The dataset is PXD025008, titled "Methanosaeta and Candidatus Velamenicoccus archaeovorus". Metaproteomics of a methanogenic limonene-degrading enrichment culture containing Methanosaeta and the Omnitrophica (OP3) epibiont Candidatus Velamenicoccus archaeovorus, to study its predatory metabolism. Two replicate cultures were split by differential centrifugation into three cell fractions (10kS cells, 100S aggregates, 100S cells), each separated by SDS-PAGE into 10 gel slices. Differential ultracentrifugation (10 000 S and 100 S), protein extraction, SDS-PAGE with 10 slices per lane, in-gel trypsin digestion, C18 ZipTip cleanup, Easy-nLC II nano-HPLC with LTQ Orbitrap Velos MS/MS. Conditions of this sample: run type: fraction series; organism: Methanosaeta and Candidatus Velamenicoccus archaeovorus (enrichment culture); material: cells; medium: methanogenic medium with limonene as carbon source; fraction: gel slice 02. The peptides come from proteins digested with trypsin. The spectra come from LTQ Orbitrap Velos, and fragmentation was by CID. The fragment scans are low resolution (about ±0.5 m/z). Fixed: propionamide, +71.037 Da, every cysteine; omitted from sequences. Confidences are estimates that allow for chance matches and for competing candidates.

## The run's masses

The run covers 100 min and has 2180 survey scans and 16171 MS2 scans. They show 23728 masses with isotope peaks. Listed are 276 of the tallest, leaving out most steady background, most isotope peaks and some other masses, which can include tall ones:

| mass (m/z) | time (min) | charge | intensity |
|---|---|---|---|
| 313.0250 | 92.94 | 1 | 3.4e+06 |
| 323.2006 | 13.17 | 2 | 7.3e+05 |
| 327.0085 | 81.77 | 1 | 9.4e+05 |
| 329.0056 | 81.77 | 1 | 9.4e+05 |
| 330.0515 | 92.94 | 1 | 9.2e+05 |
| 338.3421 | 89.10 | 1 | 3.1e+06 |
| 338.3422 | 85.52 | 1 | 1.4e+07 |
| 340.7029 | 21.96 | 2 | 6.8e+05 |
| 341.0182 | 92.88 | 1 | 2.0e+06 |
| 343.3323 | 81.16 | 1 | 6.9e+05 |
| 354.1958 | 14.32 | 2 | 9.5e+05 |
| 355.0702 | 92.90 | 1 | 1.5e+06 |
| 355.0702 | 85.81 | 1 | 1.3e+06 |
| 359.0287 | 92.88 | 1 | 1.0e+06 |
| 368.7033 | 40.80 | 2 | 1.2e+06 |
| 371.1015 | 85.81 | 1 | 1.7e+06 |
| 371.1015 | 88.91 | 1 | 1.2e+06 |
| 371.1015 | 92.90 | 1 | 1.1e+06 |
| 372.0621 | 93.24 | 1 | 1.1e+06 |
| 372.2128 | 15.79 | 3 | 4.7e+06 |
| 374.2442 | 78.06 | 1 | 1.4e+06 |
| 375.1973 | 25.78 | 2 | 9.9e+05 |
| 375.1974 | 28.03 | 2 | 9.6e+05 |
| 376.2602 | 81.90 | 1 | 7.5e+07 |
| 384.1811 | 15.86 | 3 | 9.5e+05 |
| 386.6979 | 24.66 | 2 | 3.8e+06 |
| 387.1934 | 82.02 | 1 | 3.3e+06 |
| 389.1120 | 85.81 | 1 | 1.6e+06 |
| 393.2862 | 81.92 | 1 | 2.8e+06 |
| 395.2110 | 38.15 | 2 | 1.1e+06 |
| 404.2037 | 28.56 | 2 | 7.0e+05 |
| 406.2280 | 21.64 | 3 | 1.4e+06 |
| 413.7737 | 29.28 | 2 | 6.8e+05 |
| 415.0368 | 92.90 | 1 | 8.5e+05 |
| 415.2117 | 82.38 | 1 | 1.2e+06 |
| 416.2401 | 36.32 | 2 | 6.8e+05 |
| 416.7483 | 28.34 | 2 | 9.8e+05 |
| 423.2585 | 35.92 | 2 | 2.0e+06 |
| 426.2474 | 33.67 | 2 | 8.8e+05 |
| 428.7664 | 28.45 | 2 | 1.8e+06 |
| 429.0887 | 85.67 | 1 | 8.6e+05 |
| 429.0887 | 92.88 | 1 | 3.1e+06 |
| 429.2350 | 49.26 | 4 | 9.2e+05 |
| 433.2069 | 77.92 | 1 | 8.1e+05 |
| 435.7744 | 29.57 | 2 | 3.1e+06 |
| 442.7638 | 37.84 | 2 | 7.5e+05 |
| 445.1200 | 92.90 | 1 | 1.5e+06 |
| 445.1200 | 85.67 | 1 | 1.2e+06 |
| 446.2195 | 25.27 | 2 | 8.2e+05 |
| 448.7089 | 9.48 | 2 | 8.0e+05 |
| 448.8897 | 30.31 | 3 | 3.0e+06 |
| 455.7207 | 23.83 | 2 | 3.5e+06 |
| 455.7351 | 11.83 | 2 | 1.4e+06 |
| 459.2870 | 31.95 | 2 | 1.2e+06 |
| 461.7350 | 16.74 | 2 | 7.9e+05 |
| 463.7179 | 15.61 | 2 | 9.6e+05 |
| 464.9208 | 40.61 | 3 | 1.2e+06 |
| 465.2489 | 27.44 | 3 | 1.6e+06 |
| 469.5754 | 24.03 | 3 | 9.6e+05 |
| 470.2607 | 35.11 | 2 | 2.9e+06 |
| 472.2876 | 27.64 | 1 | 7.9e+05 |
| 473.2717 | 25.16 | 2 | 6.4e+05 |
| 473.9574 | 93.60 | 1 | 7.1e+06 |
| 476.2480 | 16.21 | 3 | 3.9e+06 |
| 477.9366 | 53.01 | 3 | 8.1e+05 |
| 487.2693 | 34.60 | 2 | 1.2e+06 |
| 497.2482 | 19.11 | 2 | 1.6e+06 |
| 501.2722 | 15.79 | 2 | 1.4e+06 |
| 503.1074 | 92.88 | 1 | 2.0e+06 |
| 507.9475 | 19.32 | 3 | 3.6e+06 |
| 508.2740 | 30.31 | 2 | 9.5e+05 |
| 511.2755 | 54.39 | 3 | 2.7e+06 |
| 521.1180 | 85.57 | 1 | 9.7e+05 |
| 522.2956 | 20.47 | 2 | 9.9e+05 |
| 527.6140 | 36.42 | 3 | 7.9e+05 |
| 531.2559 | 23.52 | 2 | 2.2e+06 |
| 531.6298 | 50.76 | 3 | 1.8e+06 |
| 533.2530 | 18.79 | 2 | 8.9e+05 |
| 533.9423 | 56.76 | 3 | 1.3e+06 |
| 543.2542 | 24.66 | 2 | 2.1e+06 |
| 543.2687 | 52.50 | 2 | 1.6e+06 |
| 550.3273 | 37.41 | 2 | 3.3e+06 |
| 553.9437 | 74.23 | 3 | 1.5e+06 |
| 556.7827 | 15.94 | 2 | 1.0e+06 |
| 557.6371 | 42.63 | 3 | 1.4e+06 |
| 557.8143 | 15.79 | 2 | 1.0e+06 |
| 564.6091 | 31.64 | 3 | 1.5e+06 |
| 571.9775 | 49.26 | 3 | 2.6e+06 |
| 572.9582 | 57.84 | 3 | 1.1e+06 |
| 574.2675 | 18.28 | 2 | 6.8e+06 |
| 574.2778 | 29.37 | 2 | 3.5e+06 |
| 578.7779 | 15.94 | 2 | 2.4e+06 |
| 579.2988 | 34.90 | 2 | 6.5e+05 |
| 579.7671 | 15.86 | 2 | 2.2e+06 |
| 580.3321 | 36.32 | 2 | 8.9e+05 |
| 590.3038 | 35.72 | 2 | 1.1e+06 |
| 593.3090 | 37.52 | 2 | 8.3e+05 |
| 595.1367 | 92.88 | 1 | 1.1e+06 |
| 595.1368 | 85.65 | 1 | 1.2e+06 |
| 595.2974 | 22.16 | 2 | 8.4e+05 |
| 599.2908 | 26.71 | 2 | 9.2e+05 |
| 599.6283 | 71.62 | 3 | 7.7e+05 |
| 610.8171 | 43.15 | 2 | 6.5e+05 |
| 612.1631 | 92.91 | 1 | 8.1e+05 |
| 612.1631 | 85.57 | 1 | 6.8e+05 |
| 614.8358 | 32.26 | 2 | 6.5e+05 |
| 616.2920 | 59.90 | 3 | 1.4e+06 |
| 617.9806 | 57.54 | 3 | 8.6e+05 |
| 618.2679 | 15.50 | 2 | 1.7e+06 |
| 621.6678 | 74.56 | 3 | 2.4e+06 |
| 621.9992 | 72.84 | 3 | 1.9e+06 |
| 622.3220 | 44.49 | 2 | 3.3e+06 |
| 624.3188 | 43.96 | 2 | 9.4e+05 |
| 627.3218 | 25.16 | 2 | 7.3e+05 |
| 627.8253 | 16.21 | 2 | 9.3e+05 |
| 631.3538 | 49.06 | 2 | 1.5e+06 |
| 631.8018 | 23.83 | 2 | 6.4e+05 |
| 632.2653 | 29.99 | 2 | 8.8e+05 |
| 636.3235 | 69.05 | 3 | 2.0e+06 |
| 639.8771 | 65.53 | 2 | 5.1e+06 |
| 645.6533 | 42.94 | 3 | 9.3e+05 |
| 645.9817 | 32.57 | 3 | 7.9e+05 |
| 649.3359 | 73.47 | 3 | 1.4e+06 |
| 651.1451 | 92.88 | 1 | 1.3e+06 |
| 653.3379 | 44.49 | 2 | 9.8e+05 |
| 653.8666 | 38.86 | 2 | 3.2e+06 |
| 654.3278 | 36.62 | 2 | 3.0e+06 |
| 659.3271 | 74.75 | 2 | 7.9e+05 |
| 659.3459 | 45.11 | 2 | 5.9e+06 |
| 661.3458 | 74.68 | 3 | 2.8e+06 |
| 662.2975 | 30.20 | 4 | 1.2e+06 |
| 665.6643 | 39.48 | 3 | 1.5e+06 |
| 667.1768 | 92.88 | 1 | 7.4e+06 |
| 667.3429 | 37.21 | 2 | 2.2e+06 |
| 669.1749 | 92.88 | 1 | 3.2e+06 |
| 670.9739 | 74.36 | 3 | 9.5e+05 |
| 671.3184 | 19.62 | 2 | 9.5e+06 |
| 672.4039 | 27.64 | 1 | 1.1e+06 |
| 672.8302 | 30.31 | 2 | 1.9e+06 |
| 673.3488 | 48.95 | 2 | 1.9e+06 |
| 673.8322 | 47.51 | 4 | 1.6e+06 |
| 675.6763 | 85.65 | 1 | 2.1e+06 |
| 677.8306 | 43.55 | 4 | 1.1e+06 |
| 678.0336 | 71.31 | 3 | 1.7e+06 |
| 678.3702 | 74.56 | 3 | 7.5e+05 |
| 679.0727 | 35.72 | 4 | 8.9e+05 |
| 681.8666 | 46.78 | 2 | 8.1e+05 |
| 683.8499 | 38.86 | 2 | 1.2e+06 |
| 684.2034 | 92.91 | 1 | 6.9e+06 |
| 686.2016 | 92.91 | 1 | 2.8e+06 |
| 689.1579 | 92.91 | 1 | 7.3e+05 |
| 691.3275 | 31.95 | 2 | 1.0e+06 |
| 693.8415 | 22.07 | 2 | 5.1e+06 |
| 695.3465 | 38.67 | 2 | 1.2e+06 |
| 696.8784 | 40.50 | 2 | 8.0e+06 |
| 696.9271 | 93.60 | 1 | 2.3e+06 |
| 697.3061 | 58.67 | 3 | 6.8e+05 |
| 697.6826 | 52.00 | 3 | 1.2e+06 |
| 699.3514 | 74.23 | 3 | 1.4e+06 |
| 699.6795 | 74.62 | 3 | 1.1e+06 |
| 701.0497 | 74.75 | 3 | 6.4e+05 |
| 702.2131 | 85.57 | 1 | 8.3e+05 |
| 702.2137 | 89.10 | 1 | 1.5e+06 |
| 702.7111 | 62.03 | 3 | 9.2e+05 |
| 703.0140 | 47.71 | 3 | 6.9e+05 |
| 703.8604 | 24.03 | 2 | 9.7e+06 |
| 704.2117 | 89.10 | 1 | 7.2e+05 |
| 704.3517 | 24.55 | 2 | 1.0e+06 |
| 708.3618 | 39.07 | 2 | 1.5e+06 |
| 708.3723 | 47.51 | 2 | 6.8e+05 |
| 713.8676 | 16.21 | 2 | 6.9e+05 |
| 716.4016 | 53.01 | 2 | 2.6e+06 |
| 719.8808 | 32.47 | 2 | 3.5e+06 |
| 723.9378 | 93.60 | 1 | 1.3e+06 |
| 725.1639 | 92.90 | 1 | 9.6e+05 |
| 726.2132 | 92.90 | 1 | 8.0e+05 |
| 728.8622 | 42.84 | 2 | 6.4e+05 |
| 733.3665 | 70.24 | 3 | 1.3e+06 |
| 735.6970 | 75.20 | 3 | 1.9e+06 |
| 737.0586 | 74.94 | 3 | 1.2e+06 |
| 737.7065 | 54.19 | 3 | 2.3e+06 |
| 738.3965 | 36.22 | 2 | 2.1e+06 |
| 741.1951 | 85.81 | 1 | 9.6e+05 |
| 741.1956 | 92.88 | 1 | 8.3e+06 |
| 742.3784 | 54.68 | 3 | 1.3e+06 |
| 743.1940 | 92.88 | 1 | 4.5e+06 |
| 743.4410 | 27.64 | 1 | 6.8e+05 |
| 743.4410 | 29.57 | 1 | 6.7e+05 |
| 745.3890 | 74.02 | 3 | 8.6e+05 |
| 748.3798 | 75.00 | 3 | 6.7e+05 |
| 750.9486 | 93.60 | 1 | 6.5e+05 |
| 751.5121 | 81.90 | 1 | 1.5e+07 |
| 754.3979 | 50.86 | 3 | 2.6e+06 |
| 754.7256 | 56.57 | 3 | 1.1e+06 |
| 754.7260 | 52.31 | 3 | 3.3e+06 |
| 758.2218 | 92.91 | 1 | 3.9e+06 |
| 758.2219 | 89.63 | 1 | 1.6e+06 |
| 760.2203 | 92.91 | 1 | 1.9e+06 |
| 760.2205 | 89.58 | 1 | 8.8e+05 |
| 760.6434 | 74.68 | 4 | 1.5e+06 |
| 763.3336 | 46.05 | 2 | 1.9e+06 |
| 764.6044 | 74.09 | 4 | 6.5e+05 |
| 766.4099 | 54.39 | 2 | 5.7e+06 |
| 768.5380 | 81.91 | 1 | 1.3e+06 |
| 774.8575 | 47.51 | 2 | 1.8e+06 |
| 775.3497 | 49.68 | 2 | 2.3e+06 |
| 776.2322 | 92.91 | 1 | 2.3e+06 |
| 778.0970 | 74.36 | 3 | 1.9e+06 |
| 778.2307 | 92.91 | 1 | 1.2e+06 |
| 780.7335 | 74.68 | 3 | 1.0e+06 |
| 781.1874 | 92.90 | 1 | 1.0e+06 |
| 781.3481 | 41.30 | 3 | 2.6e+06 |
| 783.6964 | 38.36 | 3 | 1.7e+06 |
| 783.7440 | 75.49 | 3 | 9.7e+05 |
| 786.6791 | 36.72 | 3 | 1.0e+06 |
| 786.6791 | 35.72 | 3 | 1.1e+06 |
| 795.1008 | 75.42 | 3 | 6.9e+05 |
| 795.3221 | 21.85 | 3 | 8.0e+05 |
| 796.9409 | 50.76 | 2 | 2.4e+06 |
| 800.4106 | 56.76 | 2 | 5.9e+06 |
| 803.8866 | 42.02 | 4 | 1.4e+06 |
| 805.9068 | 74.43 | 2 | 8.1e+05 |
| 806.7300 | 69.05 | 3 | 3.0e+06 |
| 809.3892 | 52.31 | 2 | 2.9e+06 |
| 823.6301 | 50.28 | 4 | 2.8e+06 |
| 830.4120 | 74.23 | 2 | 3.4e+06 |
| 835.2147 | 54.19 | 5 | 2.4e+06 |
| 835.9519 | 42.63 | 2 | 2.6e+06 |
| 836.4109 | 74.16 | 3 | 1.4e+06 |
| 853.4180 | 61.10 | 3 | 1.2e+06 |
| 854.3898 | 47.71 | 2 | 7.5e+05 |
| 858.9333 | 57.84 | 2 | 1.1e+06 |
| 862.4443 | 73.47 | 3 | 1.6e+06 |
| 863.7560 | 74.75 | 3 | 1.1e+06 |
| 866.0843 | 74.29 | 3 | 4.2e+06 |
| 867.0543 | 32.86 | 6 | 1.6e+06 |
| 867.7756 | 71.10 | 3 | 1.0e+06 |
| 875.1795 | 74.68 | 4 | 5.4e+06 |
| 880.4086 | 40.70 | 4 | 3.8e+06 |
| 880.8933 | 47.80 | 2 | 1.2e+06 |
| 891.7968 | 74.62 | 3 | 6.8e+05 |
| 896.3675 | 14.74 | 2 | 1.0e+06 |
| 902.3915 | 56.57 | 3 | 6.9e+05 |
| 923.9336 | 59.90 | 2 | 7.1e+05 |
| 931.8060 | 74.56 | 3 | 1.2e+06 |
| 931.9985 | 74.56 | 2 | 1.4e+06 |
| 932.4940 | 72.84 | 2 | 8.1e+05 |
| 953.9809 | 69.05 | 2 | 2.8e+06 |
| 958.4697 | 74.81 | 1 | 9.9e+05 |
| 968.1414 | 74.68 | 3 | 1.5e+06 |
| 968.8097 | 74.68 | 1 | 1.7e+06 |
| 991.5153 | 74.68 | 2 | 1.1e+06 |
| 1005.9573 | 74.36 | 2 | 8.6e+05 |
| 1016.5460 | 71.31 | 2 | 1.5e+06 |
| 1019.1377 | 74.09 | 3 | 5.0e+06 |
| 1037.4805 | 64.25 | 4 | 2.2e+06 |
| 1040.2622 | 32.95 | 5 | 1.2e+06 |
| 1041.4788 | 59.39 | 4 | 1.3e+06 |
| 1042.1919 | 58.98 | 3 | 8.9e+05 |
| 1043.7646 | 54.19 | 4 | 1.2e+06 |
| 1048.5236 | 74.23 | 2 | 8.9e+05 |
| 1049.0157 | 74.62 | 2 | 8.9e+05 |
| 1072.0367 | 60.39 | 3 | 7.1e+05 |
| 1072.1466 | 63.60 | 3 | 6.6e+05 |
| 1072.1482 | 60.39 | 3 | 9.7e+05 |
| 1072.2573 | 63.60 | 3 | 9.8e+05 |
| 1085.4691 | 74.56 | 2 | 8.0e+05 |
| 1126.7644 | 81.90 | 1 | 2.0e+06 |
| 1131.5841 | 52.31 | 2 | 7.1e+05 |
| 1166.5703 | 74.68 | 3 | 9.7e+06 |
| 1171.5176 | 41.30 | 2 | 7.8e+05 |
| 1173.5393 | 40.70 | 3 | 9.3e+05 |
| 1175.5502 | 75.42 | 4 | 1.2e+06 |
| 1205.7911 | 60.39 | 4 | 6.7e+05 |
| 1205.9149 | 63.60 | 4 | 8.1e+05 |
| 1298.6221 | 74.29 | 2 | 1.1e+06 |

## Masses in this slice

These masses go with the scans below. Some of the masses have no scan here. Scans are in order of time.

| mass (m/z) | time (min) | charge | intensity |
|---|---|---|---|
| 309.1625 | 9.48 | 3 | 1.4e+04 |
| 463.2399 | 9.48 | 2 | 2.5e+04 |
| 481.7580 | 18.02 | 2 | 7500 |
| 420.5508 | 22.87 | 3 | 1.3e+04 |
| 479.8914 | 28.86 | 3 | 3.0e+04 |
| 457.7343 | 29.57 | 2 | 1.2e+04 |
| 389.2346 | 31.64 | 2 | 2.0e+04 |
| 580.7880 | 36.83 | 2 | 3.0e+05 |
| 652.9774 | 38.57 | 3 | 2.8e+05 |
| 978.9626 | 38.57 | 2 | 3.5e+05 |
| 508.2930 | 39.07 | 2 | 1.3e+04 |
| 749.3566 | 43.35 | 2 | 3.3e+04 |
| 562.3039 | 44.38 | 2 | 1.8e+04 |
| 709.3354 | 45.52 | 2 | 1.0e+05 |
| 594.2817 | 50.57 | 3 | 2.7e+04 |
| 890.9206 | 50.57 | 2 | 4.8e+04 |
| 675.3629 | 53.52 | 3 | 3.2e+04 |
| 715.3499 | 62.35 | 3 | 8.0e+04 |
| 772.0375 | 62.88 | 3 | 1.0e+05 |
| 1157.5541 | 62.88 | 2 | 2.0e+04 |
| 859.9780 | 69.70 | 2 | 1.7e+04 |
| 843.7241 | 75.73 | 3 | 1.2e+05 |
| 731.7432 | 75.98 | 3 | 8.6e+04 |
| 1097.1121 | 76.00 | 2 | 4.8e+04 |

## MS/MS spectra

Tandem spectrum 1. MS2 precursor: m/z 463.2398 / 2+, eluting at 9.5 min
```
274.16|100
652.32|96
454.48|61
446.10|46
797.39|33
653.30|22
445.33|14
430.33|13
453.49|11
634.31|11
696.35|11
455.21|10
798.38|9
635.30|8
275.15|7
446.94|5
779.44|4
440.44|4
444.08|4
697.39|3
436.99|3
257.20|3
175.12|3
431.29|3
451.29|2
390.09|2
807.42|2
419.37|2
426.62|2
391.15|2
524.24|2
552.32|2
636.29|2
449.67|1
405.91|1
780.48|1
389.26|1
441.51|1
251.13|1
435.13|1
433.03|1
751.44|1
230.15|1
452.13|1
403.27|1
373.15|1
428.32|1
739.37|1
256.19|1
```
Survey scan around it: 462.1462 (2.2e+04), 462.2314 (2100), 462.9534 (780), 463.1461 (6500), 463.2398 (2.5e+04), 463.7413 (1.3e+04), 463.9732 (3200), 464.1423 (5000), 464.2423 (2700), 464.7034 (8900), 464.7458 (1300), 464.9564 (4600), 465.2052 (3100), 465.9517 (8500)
Assigned peaks: y1 (175.12); y2 (274.16); y6 (696.35); y7 (797.39); b6 (652.32); y2-NH3 (257.20); y7-H2O (779.44); b6-H2O (634.31); parent-H2O^2 (454.48); parent-NH3^2 (455.21); b6 13C (653.30); y6 13C (697.39); y7-H2O 13C (780.48); y7 13C (798.38)
Peptide call: KTGSYDVR
Estimated confidence: fairly high, 95%

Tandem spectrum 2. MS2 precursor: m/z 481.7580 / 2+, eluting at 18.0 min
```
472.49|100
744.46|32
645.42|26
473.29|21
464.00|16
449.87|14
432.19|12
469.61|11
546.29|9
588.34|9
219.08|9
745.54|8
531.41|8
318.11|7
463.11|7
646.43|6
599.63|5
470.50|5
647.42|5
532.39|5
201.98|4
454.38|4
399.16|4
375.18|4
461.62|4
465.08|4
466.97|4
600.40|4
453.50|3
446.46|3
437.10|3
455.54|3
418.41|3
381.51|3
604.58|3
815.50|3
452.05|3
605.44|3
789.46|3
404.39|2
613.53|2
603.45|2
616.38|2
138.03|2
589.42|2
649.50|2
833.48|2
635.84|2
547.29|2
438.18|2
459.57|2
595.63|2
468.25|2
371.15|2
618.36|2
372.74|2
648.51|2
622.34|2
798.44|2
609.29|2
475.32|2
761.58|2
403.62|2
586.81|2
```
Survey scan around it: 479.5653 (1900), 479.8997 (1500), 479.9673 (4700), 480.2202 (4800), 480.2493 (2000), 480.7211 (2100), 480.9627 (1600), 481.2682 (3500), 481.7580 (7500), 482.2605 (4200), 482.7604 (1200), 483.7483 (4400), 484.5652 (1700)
Assigned peaks: y6 (588.34); y7 (645.42); y8 (744.46); b2 (219.08); b3 (318.11); b4 (375.18); b7 (618.36); b5 or y4 (432.19); parent-H2O^2 (472.49); y6 13C (589.42); y7 13C (646.43); y8 13C (745.54)
Peptide call: AM(ox)VGGVSAVR
Estimated confidence: high, 99%

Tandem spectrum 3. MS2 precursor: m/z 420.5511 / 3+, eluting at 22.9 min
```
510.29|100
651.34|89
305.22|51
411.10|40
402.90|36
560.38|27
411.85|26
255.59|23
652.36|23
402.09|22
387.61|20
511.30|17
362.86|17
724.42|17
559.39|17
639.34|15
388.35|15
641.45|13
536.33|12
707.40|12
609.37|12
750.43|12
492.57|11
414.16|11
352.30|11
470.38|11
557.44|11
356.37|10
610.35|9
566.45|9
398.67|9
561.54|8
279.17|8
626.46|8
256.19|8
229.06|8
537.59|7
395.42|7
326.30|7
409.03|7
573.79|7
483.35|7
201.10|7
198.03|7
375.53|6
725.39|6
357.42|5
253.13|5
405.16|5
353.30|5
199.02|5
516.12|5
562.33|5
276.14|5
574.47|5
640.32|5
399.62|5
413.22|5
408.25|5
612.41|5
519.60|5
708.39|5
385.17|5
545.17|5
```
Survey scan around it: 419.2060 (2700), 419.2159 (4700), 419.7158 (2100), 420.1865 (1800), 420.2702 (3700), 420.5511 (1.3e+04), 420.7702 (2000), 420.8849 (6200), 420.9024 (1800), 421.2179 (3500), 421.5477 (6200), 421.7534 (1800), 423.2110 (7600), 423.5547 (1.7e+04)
Assigned peaks: y4 (510.29); y5 (609.37); y5^2 (305.22); y9^2 (566.45); b5 (651.34); b5^2 (326.30); b6 (750.43); b9^2 or y9-H2O^2 (557.44); y4 13C (511.30); b5 13C (652.36)
Peptide call: KFFDLVSEM(ox)K
Estimated confidence: medium, 80%
Lower-ranked matches: another sequence or form - very low, 20%

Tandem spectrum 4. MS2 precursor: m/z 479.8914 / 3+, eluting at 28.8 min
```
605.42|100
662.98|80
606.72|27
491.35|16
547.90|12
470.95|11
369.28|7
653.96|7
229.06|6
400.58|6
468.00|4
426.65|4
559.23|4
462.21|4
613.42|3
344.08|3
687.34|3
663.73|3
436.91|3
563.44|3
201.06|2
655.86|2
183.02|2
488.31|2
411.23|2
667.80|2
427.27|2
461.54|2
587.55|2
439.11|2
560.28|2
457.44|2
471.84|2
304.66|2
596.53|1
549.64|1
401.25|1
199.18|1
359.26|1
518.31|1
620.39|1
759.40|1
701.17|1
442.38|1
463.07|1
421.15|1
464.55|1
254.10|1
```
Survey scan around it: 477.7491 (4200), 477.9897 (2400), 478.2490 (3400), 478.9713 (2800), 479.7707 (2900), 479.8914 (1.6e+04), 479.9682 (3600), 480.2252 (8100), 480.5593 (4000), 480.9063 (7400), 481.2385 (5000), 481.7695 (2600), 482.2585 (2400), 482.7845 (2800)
Assigned peaks: y6^2 (369.28); y7^2 (426.65); y8^2 (491.35); y9^2 (547.90); y10^2 (605.42); y11^2 (662.98); b2 (229.06); b3 (344.08); y11-H2O^2 (653.96); a2 (201.06)
Peptide call: IDDLEDEGYGRR
Estimated confidence: high, 98%

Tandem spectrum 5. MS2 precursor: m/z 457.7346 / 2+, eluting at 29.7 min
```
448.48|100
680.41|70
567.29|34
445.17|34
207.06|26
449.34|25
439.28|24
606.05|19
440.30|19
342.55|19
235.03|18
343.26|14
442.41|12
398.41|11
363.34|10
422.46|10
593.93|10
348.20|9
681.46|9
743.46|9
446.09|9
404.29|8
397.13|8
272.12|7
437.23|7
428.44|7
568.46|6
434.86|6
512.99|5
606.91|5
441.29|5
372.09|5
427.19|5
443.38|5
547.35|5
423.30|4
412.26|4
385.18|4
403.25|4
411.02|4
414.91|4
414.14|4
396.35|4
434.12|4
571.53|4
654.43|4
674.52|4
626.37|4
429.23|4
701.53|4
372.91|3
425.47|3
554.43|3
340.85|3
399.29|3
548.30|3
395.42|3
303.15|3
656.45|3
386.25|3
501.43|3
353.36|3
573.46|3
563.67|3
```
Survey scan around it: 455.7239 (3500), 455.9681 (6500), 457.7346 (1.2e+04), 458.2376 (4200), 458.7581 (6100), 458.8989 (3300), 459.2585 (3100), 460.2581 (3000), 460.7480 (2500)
Assigned peaks: y4 (404.29); y5 (567.29); y6 (680.41); b2 (235.03); b3 (348.20); a2 (207.06); parent-H2O^2 (448.48); y5 13C (568.46); y6 13C (681.46)
Peptide call: SFIYGAEK
Estimated confidence: medium, 75%
Lower-ranked matches: another sequence or form - very low, 25%

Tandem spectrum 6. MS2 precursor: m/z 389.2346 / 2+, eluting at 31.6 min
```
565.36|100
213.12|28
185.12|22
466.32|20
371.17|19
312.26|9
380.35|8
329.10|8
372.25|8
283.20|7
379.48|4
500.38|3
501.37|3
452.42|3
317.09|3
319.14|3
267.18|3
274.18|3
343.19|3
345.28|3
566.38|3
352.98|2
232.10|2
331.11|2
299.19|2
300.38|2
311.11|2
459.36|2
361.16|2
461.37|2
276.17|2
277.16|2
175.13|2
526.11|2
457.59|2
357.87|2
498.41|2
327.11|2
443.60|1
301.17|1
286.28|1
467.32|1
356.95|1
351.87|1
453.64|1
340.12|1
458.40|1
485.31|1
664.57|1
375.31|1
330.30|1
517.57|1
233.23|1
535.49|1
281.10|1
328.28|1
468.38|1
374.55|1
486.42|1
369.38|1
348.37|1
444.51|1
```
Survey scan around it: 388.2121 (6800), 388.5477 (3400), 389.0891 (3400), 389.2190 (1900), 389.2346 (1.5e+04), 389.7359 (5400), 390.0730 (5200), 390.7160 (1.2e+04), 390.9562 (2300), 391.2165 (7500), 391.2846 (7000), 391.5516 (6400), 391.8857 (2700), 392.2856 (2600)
Assigned peaks: y2 (232.10); y3 (319.14); y4 (466.32); y5 (565.36); y5^2 (283.20); b2 (213.12); b3 (312.26); b4 (459.36); a2 (185.12); parent-H2O^2 (380.35); y4 13C (467.32); y5 13C (566.38)
Peptide call: LVVFSGR
Estimated confidence: high, 99%

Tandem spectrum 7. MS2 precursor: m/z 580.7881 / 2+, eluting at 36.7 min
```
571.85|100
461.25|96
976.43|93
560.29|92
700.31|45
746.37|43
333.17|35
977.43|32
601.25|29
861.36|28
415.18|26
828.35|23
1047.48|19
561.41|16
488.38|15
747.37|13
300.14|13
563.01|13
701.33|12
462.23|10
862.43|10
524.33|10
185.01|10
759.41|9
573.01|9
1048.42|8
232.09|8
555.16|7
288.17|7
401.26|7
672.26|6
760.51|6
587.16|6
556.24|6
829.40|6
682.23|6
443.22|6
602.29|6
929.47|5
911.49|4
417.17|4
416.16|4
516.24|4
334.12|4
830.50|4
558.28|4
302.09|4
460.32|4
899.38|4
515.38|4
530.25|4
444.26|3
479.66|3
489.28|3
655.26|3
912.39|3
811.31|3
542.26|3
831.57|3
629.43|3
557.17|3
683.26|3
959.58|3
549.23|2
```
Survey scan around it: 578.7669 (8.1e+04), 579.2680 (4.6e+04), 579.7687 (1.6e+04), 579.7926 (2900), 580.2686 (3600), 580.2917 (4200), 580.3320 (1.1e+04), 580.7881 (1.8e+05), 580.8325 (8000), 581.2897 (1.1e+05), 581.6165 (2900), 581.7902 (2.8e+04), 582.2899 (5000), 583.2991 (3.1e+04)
Assigned peaks: y2 (232.09); y3 (333.17); y4 (461.25); y5 (560.29); y6 (746.37); y7 (861.36); y8 (976.43); y9 (1047.48); y9^2 (524.33); b2 (185.01); b3 (300.14); b4 (415.18); b5 (601.25); b6 (700.31); b7 (828.35); b8 (929.47); y4-H2O (443.22); y5-H2O (542.26); b6-H2O (682.23); b7-NH3 (811.31); b8-H2O (911.49); parent-H2O^2 (571.85); b4 13C (416.16); y4 13C (462.23); y5 13C (561.41); b5 13C (602.29); b6-H2O 13C (683.26); b6 13C (701.33); y6 13C (747.37); b7 13C (829.40); y7 13C (862.43); y8 13C (977.43); y9 13C (1048.42)
Peptide call: IADDWVQTGR
Estimated confidence: high, 99%

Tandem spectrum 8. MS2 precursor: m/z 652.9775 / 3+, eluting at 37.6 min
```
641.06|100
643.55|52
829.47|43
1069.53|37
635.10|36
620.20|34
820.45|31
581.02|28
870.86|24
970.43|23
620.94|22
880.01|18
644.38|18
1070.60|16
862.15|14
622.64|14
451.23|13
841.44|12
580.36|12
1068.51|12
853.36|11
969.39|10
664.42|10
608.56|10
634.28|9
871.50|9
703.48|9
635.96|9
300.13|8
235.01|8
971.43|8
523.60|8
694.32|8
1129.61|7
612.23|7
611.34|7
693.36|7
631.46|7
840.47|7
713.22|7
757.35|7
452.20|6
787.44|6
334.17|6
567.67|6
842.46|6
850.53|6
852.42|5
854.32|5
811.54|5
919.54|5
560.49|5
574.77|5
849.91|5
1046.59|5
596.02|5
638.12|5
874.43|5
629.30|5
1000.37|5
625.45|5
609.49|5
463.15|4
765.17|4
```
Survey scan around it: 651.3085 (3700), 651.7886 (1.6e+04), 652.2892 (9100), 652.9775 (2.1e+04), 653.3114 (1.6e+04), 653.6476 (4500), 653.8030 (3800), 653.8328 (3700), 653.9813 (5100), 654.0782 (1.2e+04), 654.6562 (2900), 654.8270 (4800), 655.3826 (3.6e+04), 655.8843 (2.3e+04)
Assigned peaks: y6 (787.44); y7 (874.43); y9 (1046.59); y11^2 (622.64); y15^2 (829.47); y16^2 (880.01); b3 (300.13); b7 (713.22); b13^2 (629.30); y15-H2O^2 (820.45); y16-H2O^2 (870.86); b6-H2O (580.36); b13-H2O^2 (620.20)
Peptide call: VVTPSNDPTDGSSNYLYK
Estimated confidence: fairly high, 90%

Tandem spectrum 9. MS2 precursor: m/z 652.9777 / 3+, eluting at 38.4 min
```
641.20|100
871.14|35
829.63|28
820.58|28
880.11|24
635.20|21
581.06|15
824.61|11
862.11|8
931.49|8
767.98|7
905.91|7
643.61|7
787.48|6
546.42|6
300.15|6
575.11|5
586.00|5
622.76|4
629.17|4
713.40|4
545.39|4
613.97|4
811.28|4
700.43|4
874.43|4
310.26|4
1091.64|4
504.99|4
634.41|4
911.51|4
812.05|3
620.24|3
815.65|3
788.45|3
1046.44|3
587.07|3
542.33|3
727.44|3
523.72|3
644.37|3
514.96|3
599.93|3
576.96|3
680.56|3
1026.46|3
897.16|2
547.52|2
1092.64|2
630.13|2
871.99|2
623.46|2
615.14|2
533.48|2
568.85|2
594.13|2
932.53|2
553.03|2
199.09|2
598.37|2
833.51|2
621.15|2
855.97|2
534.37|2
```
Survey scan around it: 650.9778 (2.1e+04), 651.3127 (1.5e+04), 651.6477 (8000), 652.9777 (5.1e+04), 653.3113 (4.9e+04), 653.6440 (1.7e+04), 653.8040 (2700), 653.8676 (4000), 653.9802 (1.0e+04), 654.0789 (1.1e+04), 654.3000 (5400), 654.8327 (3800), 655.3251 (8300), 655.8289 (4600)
The same precursor as scan 8. The peaks in common include scan 8's b3, b7, y6, y7, y9, y15^2 and y16^2.
Assigned peaks: y2 (310.26); y5 (700.43); y6 (787.48); y7 (874.43); y8 (931.49); y9 (1046.44); y15^2 (829.63); y16^2 (880.11); b2 (199.09); b3 (300.15); b6 (598.37); b7 (713.40); b9 (911.51); b10 (1026.46); b11^2 (542.33); b16^2 (824.61); b17^2 (905.91); y15-H2O^2 (820.58); y16-H2O^2 (871.14); y6 13C (788.45); y8 13C (932.53)
Peptide call: VVTPSNDPTDGSSNYLYK
Estimated confidence: high, 99%

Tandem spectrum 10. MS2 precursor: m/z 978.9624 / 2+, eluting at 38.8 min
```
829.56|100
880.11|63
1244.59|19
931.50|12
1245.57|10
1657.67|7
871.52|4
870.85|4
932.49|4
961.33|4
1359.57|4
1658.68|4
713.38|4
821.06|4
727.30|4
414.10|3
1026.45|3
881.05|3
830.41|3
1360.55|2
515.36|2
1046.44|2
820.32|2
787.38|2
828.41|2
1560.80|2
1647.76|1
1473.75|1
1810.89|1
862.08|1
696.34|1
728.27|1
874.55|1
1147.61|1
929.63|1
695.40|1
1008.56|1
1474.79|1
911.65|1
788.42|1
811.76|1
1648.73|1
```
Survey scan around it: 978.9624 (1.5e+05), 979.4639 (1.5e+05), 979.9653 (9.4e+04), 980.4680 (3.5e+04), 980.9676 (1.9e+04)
Same neutral mass as scan 8, at another charge. Shared peaks include scan 8's b7, y6, y15^2 and y16^2.
Assigned peaks: y6 (787.38); y8 (931.50); y11 (1244.59); y12 (1359.57); y15 (1657.67); y15^2 (829.56); y16^2 (880.11); b7 (713.38); b10 (1026.45); b16 (1647.76); b17 (1810.89); y16-H2O^2 (870.85); b7-NH3 (696.34); y6 13C (788.42); y8 13C (932.49); y11 13C (1245.57); y12 13C (1360.55); b16 13C (1648.73); y15 13C (1658.68)
Peptide call: VVTPSNDPTDGSSNYLYK
Estimated confidence: high, 99%

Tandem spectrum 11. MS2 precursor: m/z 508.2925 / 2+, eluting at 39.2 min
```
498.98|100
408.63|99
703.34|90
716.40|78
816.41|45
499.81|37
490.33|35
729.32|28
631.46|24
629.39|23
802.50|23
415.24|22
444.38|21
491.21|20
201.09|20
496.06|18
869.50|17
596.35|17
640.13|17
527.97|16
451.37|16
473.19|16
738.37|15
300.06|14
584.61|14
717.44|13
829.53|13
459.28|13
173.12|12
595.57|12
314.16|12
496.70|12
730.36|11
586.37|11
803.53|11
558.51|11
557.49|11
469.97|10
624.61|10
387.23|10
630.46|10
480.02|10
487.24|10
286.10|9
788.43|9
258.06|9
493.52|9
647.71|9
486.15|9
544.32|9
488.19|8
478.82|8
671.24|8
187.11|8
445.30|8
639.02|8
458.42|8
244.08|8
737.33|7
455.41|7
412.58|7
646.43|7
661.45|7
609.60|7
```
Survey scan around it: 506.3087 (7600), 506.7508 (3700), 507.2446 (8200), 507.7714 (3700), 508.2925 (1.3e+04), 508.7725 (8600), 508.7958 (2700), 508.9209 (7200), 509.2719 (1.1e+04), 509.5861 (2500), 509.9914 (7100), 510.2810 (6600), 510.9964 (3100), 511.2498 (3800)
Assigned peaks: y4 (459.28); y6 (629.39); y7 (716.40); y8 (829.53); y8^2 (415.24); b2 (187.11); b3 (300.06); b4 (387.23); b9 (869.50); y3-NH3 (314.16); b8-H2O (738.37); parent-H2O^2 (498.98); y6 13C (630.46); y7 13C (717.44)
Peptide call: DAISGIQAIK
Estimated confidence: high, 99%

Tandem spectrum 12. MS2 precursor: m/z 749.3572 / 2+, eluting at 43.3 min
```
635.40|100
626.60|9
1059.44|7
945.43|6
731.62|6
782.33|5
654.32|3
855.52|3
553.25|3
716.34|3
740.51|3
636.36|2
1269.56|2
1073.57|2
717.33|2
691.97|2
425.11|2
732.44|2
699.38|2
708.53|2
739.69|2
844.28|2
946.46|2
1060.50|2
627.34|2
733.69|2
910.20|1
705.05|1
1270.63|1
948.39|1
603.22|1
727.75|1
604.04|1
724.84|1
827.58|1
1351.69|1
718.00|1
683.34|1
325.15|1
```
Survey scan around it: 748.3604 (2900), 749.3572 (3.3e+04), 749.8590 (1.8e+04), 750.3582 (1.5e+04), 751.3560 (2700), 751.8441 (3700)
Assigned peaks: y3 (425.11); y5 (654.32); y6 (782.33); y8 (1059.44); y10 (1269.56); y10^2 (635.40); y11^2 (691.97); b6 (716.34); b9 (1073.57); y10-H2O^2 (626.60); parent-H2O^2 (740.51); y8 13C (1060.50); y10 13C (1270.63)
Peptide call: DLPLNYQTQMM(ox)K
Estimated confidence: low, 50%
Lower-ranked matches: DLPLNYQTQM(ox)MK - low, 45%

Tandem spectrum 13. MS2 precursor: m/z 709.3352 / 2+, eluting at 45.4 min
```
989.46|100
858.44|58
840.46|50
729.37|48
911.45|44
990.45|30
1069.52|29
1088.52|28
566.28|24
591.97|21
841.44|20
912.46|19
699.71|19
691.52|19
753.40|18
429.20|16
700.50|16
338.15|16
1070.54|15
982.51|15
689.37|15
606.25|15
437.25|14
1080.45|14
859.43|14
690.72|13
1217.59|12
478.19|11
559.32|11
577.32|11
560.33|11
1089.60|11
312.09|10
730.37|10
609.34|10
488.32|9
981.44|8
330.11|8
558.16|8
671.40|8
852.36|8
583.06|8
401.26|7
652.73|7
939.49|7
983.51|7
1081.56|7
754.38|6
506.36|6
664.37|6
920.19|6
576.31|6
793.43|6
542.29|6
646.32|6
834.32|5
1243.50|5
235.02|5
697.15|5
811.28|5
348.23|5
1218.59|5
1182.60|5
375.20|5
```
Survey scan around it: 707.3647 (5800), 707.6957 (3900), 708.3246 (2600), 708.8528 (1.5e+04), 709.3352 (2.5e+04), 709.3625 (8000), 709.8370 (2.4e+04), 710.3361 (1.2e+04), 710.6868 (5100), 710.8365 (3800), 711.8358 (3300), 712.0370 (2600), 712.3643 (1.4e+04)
Assigned peaks: y2 (338.15); y3 (437.25); y4 (566.28); y5 (729.37); y6 (858.44); y7 (989.46); y8 (1088.52); y9 (1217.59); y9^2 (609.34); y10^2 (652.73); b3 (330.11); b4 (429.20); b5 (560.33); b6 (689.37); b7 (852.36); b8 (981.44); b9 (1080.45); b10 (1243.50); b3-H2O (312.09); b5-H2O (542.29); b6-H2O (671.40); b7-H2O (834.32); a4 (401.26); y5 13C (730.37); y6 13C (859.43); y7 13C (990.45); b9 13C (1081.56); y8 13C (1089.60); y9 13C (1218.59)
Peptide call: LSEVMEYEVYR
Estimated confidence: high, 99%

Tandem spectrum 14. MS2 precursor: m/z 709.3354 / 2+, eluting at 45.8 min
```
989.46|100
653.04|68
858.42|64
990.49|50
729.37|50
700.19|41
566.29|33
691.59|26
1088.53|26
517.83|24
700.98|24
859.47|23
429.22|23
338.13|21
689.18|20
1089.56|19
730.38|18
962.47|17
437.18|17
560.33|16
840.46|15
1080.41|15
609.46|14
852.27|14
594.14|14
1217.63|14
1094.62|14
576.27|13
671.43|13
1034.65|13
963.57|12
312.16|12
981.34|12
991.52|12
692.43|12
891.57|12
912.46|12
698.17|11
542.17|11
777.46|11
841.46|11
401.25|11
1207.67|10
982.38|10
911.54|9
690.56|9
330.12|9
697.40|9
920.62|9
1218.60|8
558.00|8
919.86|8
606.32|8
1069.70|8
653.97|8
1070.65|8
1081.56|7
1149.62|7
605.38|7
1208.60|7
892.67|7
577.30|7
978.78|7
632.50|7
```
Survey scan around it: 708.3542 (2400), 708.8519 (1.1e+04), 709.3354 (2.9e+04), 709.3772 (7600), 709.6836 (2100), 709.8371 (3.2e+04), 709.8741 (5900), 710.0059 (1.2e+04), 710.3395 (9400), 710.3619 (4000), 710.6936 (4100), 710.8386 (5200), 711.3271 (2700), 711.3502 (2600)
The same precursor as scan 13 and at about the same time. Shared peaks include scan 13's y4, y5, y6, y7, y8, y9, y9^2 and y10^2.
Assigned peaks: y2 (338.13); y3 (437.18); y4 (566.29); y5 (729.37); y6 (858.42); y7 (989.46); y8 (1088.53); y9 (1217.63); y9^2 (609.46); y10^2 (653.04); b3 (330.12); b4 (429.22); b5 (560.33); b6 (689.18); b7 (852.27); b8 (981.34); b9 (1080.41); b3-H2O (312.16); b5-H2O (542.17); a4 (401.25); parent-H2O^2 (700.19); y5 13C (730.38); y6 13C (859.47); y7 13C (990.49); b9 13C (1081.56); y8 13C (1089.56); y9 13C (1218.60)
Peptide call: LSEVMEYEVYR
Estimated confidence: high, 99%

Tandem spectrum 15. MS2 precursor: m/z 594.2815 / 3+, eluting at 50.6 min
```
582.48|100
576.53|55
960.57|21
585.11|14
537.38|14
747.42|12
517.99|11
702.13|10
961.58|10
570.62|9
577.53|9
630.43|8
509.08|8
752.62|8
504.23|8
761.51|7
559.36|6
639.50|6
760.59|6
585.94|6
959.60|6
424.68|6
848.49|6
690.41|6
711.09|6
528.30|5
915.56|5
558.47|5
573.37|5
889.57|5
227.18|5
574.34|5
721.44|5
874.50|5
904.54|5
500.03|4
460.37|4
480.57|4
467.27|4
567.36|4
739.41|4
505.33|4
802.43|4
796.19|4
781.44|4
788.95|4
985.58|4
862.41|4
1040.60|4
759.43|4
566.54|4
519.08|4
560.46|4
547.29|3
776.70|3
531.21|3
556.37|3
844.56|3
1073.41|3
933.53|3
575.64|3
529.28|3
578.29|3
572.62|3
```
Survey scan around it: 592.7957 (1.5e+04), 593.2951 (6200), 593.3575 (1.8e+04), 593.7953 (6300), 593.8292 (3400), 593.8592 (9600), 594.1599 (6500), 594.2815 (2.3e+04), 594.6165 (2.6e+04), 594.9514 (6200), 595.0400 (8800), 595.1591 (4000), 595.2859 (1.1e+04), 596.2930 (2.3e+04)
Assigned peaks: y4 (504.23); y6 (690.41); y7 (747.42); y8 (848.49); y9^2 (460.37); y11^2 (567.36); y13^2 (711.09); b5 (547.29); b8 (862.41); b9 (933.53); b10^2 (517.99); y13-H2O^2 (702.13); b11-H2O^2 (537.38); b13-H2O^2 or b6-H2O (630.43)
Peptide call: DGSTWTTIATGVSNENK
Estimated confidence: high, 99%

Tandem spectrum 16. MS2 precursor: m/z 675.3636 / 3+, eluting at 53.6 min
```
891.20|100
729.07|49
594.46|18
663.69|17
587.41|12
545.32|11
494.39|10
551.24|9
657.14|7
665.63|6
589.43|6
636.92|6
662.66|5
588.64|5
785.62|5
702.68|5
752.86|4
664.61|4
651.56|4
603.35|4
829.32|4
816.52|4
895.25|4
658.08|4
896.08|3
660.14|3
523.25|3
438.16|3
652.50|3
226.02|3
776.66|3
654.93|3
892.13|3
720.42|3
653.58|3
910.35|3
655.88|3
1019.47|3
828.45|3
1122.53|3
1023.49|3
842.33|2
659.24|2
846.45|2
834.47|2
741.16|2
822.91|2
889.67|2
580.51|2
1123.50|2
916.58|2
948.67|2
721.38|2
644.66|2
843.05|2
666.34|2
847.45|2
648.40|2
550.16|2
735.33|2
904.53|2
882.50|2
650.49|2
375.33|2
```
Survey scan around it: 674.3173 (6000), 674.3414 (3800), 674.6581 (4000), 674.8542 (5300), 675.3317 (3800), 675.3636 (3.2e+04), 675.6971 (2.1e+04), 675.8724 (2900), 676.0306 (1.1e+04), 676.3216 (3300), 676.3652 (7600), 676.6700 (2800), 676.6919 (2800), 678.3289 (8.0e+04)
Assigned peaks: y5 (603.35); y8^2 (494.39); y10^2 (587.41); y11^2 (636.92); y13^2 (729.07); y14^2 (785.62); y16^2 (891.20); y16^3 (594.46); y17^2 (948.67); b5-NH3 (551.24); y12-H2O^2 or y12-NH3^2 (663.69)
Peptide call: QDPNIIAVGEIRDVETVR
Estimated confidence: high, 99%

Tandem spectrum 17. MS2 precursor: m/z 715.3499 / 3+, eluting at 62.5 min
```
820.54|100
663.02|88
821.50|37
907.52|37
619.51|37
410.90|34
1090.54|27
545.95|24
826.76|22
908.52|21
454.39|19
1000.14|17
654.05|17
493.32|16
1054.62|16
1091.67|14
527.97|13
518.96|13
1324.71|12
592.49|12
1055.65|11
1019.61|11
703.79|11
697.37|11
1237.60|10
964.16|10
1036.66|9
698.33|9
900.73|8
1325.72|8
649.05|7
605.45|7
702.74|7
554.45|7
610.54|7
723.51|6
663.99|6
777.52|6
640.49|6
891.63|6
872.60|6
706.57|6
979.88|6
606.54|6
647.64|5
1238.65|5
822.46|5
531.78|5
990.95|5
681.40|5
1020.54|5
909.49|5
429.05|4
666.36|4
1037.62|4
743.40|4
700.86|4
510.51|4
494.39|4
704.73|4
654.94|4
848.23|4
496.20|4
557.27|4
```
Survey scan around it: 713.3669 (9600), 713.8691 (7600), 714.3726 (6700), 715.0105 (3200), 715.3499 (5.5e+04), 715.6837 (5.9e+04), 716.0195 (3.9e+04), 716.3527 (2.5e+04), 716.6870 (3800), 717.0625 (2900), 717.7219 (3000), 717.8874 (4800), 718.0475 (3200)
Assigned peaks: y4 (493.32); y5 (592.49); y6 (723.51); y7 (820.54); y7^2 (410.90); y8 (907.52); y8^2 (454.39); y9 (1054.62); y9^2 (527.97); b5 (557.27); b7 (743.40); b8 (872.60); b9 (1019.61); b9^2 (510.51); b10 (1090.54); b10^2 (545.95); b11 (1237.60); b11^2 (619.51); b12 (1324.71); b12^2 (663.02); b15^2 (826.76); b17^2 (964.16); y9-H2O^2 (518.96); b12-H2O^2 (654.05); y4 13C (494.39); y7 13C (821.50); y8 13C (908.52); b9 13C (1020.54); y9 13C (1055.65); b10 13C (1091.67); b11 13C (1238.65); b12 13C (1325.72)
Peptide call: GEEIKGEEFAFSPMVFQAK
Estimated confidence: high, 99%

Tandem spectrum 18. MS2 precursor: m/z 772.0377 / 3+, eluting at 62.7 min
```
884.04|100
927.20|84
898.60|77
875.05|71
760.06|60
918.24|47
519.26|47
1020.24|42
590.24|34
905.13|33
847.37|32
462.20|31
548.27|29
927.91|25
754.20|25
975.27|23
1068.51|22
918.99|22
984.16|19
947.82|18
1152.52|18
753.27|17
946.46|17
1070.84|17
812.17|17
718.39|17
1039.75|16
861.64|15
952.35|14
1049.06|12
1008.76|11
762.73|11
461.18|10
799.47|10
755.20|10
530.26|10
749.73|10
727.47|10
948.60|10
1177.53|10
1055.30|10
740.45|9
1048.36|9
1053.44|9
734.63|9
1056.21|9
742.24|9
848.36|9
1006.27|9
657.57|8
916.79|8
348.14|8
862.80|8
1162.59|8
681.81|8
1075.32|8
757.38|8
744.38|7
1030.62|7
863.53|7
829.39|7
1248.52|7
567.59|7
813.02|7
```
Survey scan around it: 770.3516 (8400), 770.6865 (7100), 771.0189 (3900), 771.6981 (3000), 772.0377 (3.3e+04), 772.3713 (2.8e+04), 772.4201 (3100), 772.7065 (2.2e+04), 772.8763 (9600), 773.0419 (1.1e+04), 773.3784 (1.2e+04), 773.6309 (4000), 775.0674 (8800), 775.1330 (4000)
Assigned peaks: y3 (462.20); y4 (519.26); y5 (590.24); y6 (718.39); y7 (847.37); y8 (946.46); y10 (1162.59); y12^2 (681.81); y16^2 (884.04); y17^2 (927.91); y18^2 (984.16); y19^2 (1048.36); b3 (348.14); b4 (461.18); b5 (548.27); b9 (952.35); b10 (1053.44); b11 (1152.52); b14^2 (734.63); b17^2 (898.60); b19^2 (1020.24); y7-H2O (829.39); y16-H2O^2 (875.05); b5-H2O (530.26); y7 13C (848.36)
Peptide call: FAELSPGSYTVSEVEQAGWTR
Estimated confidence: high, 99%

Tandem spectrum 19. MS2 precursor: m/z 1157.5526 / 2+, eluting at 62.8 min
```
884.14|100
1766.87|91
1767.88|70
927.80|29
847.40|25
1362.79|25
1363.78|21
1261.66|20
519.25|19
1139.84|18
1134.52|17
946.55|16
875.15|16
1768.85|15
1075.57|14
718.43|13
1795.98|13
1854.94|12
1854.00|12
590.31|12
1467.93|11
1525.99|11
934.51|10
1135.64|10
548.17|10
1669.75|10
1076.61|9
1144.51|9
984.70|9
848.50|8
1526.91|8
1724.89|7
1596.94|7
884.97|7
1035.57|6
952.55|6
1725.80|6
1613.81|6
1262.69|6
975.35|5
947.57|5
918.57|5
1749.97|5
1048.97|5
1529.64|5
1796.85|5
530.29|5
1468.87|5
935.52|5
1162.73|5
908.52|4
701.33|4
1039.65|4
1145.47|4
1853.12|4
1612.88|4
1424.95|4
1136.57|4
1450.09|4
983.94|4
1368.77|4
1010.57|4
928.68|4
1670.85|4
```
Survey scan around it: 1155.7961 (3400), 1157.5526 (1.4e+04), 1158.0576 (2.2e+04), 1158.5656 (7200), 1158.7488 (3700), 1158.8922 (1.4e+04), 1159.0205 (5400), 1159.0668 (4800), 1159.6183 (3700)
Same neutral mass as scan 18, at another charge and at about the same time. The peaks in common include scan 18's y5, y6, y7, y8, y10, y16^2, y17^2 and y18^2.
Assigned peaks: y4 (519.25); y5 (590.31); y6 (718.43); y7 (847.40); y8 (946.55); y9 (1075.57); y10 (1162.73); y11 (1261.66); y12 (1362.79); y13 (1525.99); y14 (1612.88); y15 (1669.75); y16 (1766.87); y16^2 (884.14); y17 (1854.00); y17^2 (927.80); y18^2 (983.94); b5 (548.17); b9 (952.55); b13 (1368.77); b14 (1467.93); b15 (1596.94); b16 (1724.89); b17 (1795.98); b18 (1853.12); y6-NH3 (701.33); y10-H2O (1144.51); y16-NH3 (1749.97); y16-H2O^2 (875.15); y19-H2O^2 (1039.65); b5-H2O (530.29); b9-H2O (934.51); b10-H2O (1035.57); b11-H2O (1134.52); y7 13C (848.50); b9-H2O 13C (935.52); y8 13C (947.57); y9 13C (1076.61); b11-H2O 13C (1135.64); y10-H2O 13C (1145.47); y11 13C (1262.69); y12 13C (1363.78); b14 13C (1468.87); y13 13C (1526.91); y15 13C (1670.85); b16 13C (1725.80); y16 13C (1767.88); b17 13C (1796.85); y17 13C (1854.94)
Peptide call: FAELSPGSYTVSEVEQAGWTR
Estimated confidence: high, 99%

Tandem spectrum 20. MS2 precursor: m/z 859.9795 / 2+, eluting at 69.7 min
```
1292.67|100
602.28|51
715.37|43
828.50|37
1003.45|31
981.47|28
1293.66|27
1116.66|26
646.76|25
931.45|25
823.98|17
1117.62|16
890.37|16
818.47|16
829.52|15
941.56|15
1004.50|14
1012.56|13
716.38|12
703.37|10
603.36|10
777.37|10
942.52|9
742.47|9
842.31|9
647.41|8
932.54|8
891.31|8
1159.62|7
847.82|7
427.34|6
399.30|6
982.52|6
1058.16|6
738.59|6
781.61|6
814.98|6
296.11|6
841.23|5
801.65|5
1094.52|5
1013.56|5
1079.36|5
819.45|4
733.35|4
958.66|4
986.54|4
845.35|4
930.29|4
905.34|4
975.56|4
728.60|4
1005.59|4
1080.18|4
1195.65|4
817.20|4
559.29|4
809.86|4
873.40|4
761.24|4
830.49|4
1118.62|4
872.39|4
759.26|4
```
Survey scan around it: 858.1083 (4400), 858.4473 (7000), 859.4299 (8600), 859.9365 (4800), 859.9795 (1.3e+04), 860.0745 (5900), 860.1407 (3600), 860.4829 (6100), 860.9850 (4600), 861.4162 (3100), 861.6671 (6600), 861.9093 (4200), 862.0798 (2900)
Assigned peaks: y6 (761.24); y7 (818.47); y8 (981.47); y9 (1094.52); y10 (1195.65); y11 (1292.67); y11^2 (646.76); y12^2 (703.37); b4 (427.34); b7 (738.59); b9 (958.66); b3-H2O (296.11); a4 (399.30); y7 13C (819.45); y8 13C (982.52); y11 13C (1293.66)
Peptide call: ISIIPTLYGENMVIR
Estimated confidence: high, 99%

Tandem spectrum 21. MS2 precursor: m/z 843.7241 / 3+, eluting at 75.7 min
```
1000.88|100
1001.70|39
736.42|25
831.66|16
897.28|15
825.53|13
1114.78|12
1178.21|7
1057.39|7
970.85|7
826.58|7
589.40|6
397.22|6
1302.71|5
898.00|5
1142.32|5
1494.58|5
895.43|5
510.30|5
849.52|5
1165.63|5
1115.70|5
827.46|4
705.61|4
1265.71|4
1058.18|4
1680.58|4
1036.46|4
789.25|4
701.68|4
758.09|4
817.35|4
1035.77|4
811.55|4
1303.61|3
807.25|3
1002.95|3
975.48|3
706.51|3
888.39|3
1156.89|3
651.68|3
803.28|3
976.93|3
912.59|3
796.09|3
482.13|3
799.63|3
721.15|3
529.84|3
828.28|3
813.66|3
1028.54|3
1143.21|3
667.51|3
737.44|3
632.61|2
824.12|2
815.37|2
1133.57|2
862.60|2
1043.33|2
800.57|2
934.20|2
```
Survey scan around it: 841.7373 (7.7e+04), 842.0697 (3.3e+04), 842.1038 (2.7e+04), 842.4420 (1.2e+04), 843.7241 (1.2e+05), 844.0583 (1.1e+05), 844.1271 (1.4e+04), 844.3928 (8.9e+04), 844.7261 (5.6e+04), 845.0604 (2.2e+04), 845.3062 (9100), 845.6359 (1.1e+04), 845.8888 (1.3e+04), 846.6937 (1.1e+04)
Assigned peaks: y5 (589.40); y6 (736.42); y7 (849.52); y10 (1265.71); y13^2 (811.55); y15^2 (912.59); b9 (1036.46); b10 (1165.63); b15^2 (897.28); b17^2 (1028.54); b20^2 (1178.21); y7-H2O or b14-H2O^2 (831.66); y6 13C (737.44)
Peptide call: VYGWEATTQEVDDWIFDDIAR
Estimated confidence: high, 99%

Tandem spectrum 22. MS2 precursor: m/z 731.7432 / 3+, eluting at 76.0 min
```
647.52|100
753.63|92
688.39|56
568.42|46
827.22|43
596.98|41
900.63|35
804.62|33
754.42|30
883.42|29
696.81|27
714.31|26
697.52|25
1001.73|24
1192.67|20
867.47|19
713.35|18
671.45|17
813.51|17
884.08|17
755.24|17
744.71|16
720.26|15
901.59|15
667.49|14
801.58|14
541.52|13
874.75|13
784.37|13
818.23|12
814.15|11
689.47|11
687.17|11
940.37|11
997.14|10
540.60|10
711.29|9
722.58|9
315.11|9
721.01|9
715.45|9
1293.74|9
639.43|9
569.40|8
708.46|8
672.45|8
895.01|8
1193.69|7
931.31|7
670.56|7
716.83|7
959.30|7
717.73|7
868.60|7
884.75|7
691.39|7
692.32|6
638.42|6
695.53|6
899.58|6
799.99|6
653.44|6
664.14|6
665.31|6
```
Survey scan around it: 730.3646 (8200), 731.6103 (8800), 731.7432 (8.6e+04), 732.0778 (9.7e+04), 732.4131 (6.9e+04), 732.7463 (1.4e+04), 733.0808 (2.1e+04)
Assigned peaks: y4 (568.42); y5 (667.49); y7 (867.47); y10 (1192.67); y10^2 (596.98); y11 (1293.74); y11^2 (647.52); y12^2 (696.81); y13^2 (753.63); y14^2 (827.22); y16^2 (940.37); b3 (315.11); b5 (541.52); b6 (688.39); b7 (801.58); b8 (900.63); b9 (1001.73); b12^2 (664.14); b15^2 (813.51); b16^2 (895.01); y11-H2O^2 (638.42); y14-H2O^2 (818.23); y15-H2O^2 (874.75); y16-H2O^2 (931.31); b6-H2O (670.56); b6-NH3 (671.45); b15-H2O^2 (804.62); y15^2 or b8-NH3 (883.42); y4 13C (569.40); b6-NH3 13C (672.45); b6 13C (689.47); y7 13C (868.60); b8 13C (901.59); y10 13C (1193.69)
Peptide call: SNLILFIVTPDILSVYETR
Estimated confidence: high, 99%

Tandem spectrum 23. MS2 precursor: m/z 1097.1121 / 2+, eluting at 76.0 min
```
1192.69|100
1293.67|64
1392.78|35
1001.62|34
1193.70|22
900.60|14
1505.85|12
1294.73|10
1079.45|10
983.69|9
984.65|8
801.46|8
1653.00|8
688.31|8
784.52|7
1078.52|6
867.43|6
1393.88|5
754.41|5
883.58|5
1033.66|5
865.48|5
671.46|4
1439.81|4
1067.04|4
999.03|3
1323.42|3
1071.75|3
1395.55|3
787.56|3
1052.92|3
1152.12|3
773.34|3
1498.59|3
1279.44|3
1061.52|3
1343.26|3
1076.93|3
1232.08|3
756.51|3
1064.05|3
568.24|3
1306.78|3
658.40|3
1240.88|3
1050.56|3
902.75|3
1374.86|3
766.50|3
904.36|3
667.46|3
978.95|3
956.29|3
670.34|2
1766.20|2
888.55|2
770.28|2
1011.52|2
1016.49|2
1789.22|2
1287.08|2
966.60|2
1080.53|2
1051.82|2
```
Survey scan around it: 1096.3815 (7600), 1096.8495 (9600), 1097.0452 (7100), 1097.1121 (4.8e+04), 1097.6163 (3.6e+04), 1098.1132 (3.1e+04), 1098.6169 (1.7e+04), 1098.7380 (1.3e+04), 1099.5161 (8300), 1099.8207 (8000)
Same neutral mass as scan 22, at another charge and at about the same time. The peaks in common include that scan's b7, b8, b9, y4, y5, y7, y10 and y11.
Assigned peaks: y4 (568.24); y5 (667.46); y6 (754.41); y7 (867.43); y10 (1192.69); y11 (1293.67); y12 (1392.78); y13 (1505.85); y14 (1653.00); b7 (801.46); b8 (900.60); b9 (1001.62); b13 (1439.81); y9-NH3 (1078.52); b6-H2O (670.34); b6-NH3 (671.46); b7-NH3 (784.52); b8-NH3 (883.58); b9-H2O (983.69); y10 13C (1193.70); y11 13C (1294.73); y12 13C (1393.88)
Peptide call: SNLILFIVTPDILSVYETR
Estimated confidence: high, 99%

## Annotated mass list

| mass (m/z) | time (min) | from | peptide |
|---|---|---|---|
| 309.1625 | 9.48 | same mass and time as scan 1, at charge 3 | KTGSYDVR |
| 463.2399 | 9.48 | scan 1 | KTGSYDVR |
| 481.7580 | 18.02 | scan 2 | AM(ox)VGGVSAVR |
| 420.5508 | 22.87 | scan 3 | KFFDLVSEM(ox)K (uncertain) |
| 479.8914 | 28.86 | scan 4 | IDDLEDEGYGRR |
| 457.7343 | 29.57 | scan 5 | SFIYGAEK (uncertain) |
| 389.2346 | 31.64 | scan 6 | LVVFSGR |
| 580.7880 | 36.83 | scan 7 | IADDWVQTGR |
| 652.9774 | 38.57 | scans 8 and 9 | VVTPSNDPTDGSSNYLYK |
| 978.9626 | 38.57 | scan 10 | VVTPSNDPTDGSSNYLYK |
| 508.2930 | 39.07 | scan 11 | DAISGIQAIK |
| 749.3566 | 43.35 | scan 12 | DLPLNYQTQMM(ox)K (site uncertain) |
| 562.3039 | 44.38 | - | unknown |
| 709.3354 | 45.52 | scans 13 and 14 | LSEVMEYEVYR |
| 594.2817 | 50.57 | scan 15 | DGSTWTTIATGVSNENK |
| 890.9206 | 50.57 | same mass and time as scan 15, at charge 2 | DGSTWTTIATGVSNENK |
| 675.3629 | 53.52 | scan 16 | QDPNIIAVGEIRDVETVR |
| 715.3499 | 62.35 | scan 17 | GEEIKGEEFAFSPMVFQAK |
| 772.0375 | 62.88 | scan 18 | FAELSPGSYTVSEVEQAGWTR |
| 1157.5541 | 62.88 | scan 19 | FAELSPGSYTVSEVEQAGWTR |
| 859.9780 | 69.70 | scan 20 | ISIIPTLYGENMVIR |
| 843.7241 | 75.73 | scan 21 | VYGWEATTQEVDDWIFDDIAR |
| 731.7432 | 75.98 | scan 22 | SNLILFIVTPDILSVYETR |
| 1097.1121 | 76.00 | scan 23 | SNLILFIVTPDILSVYETR |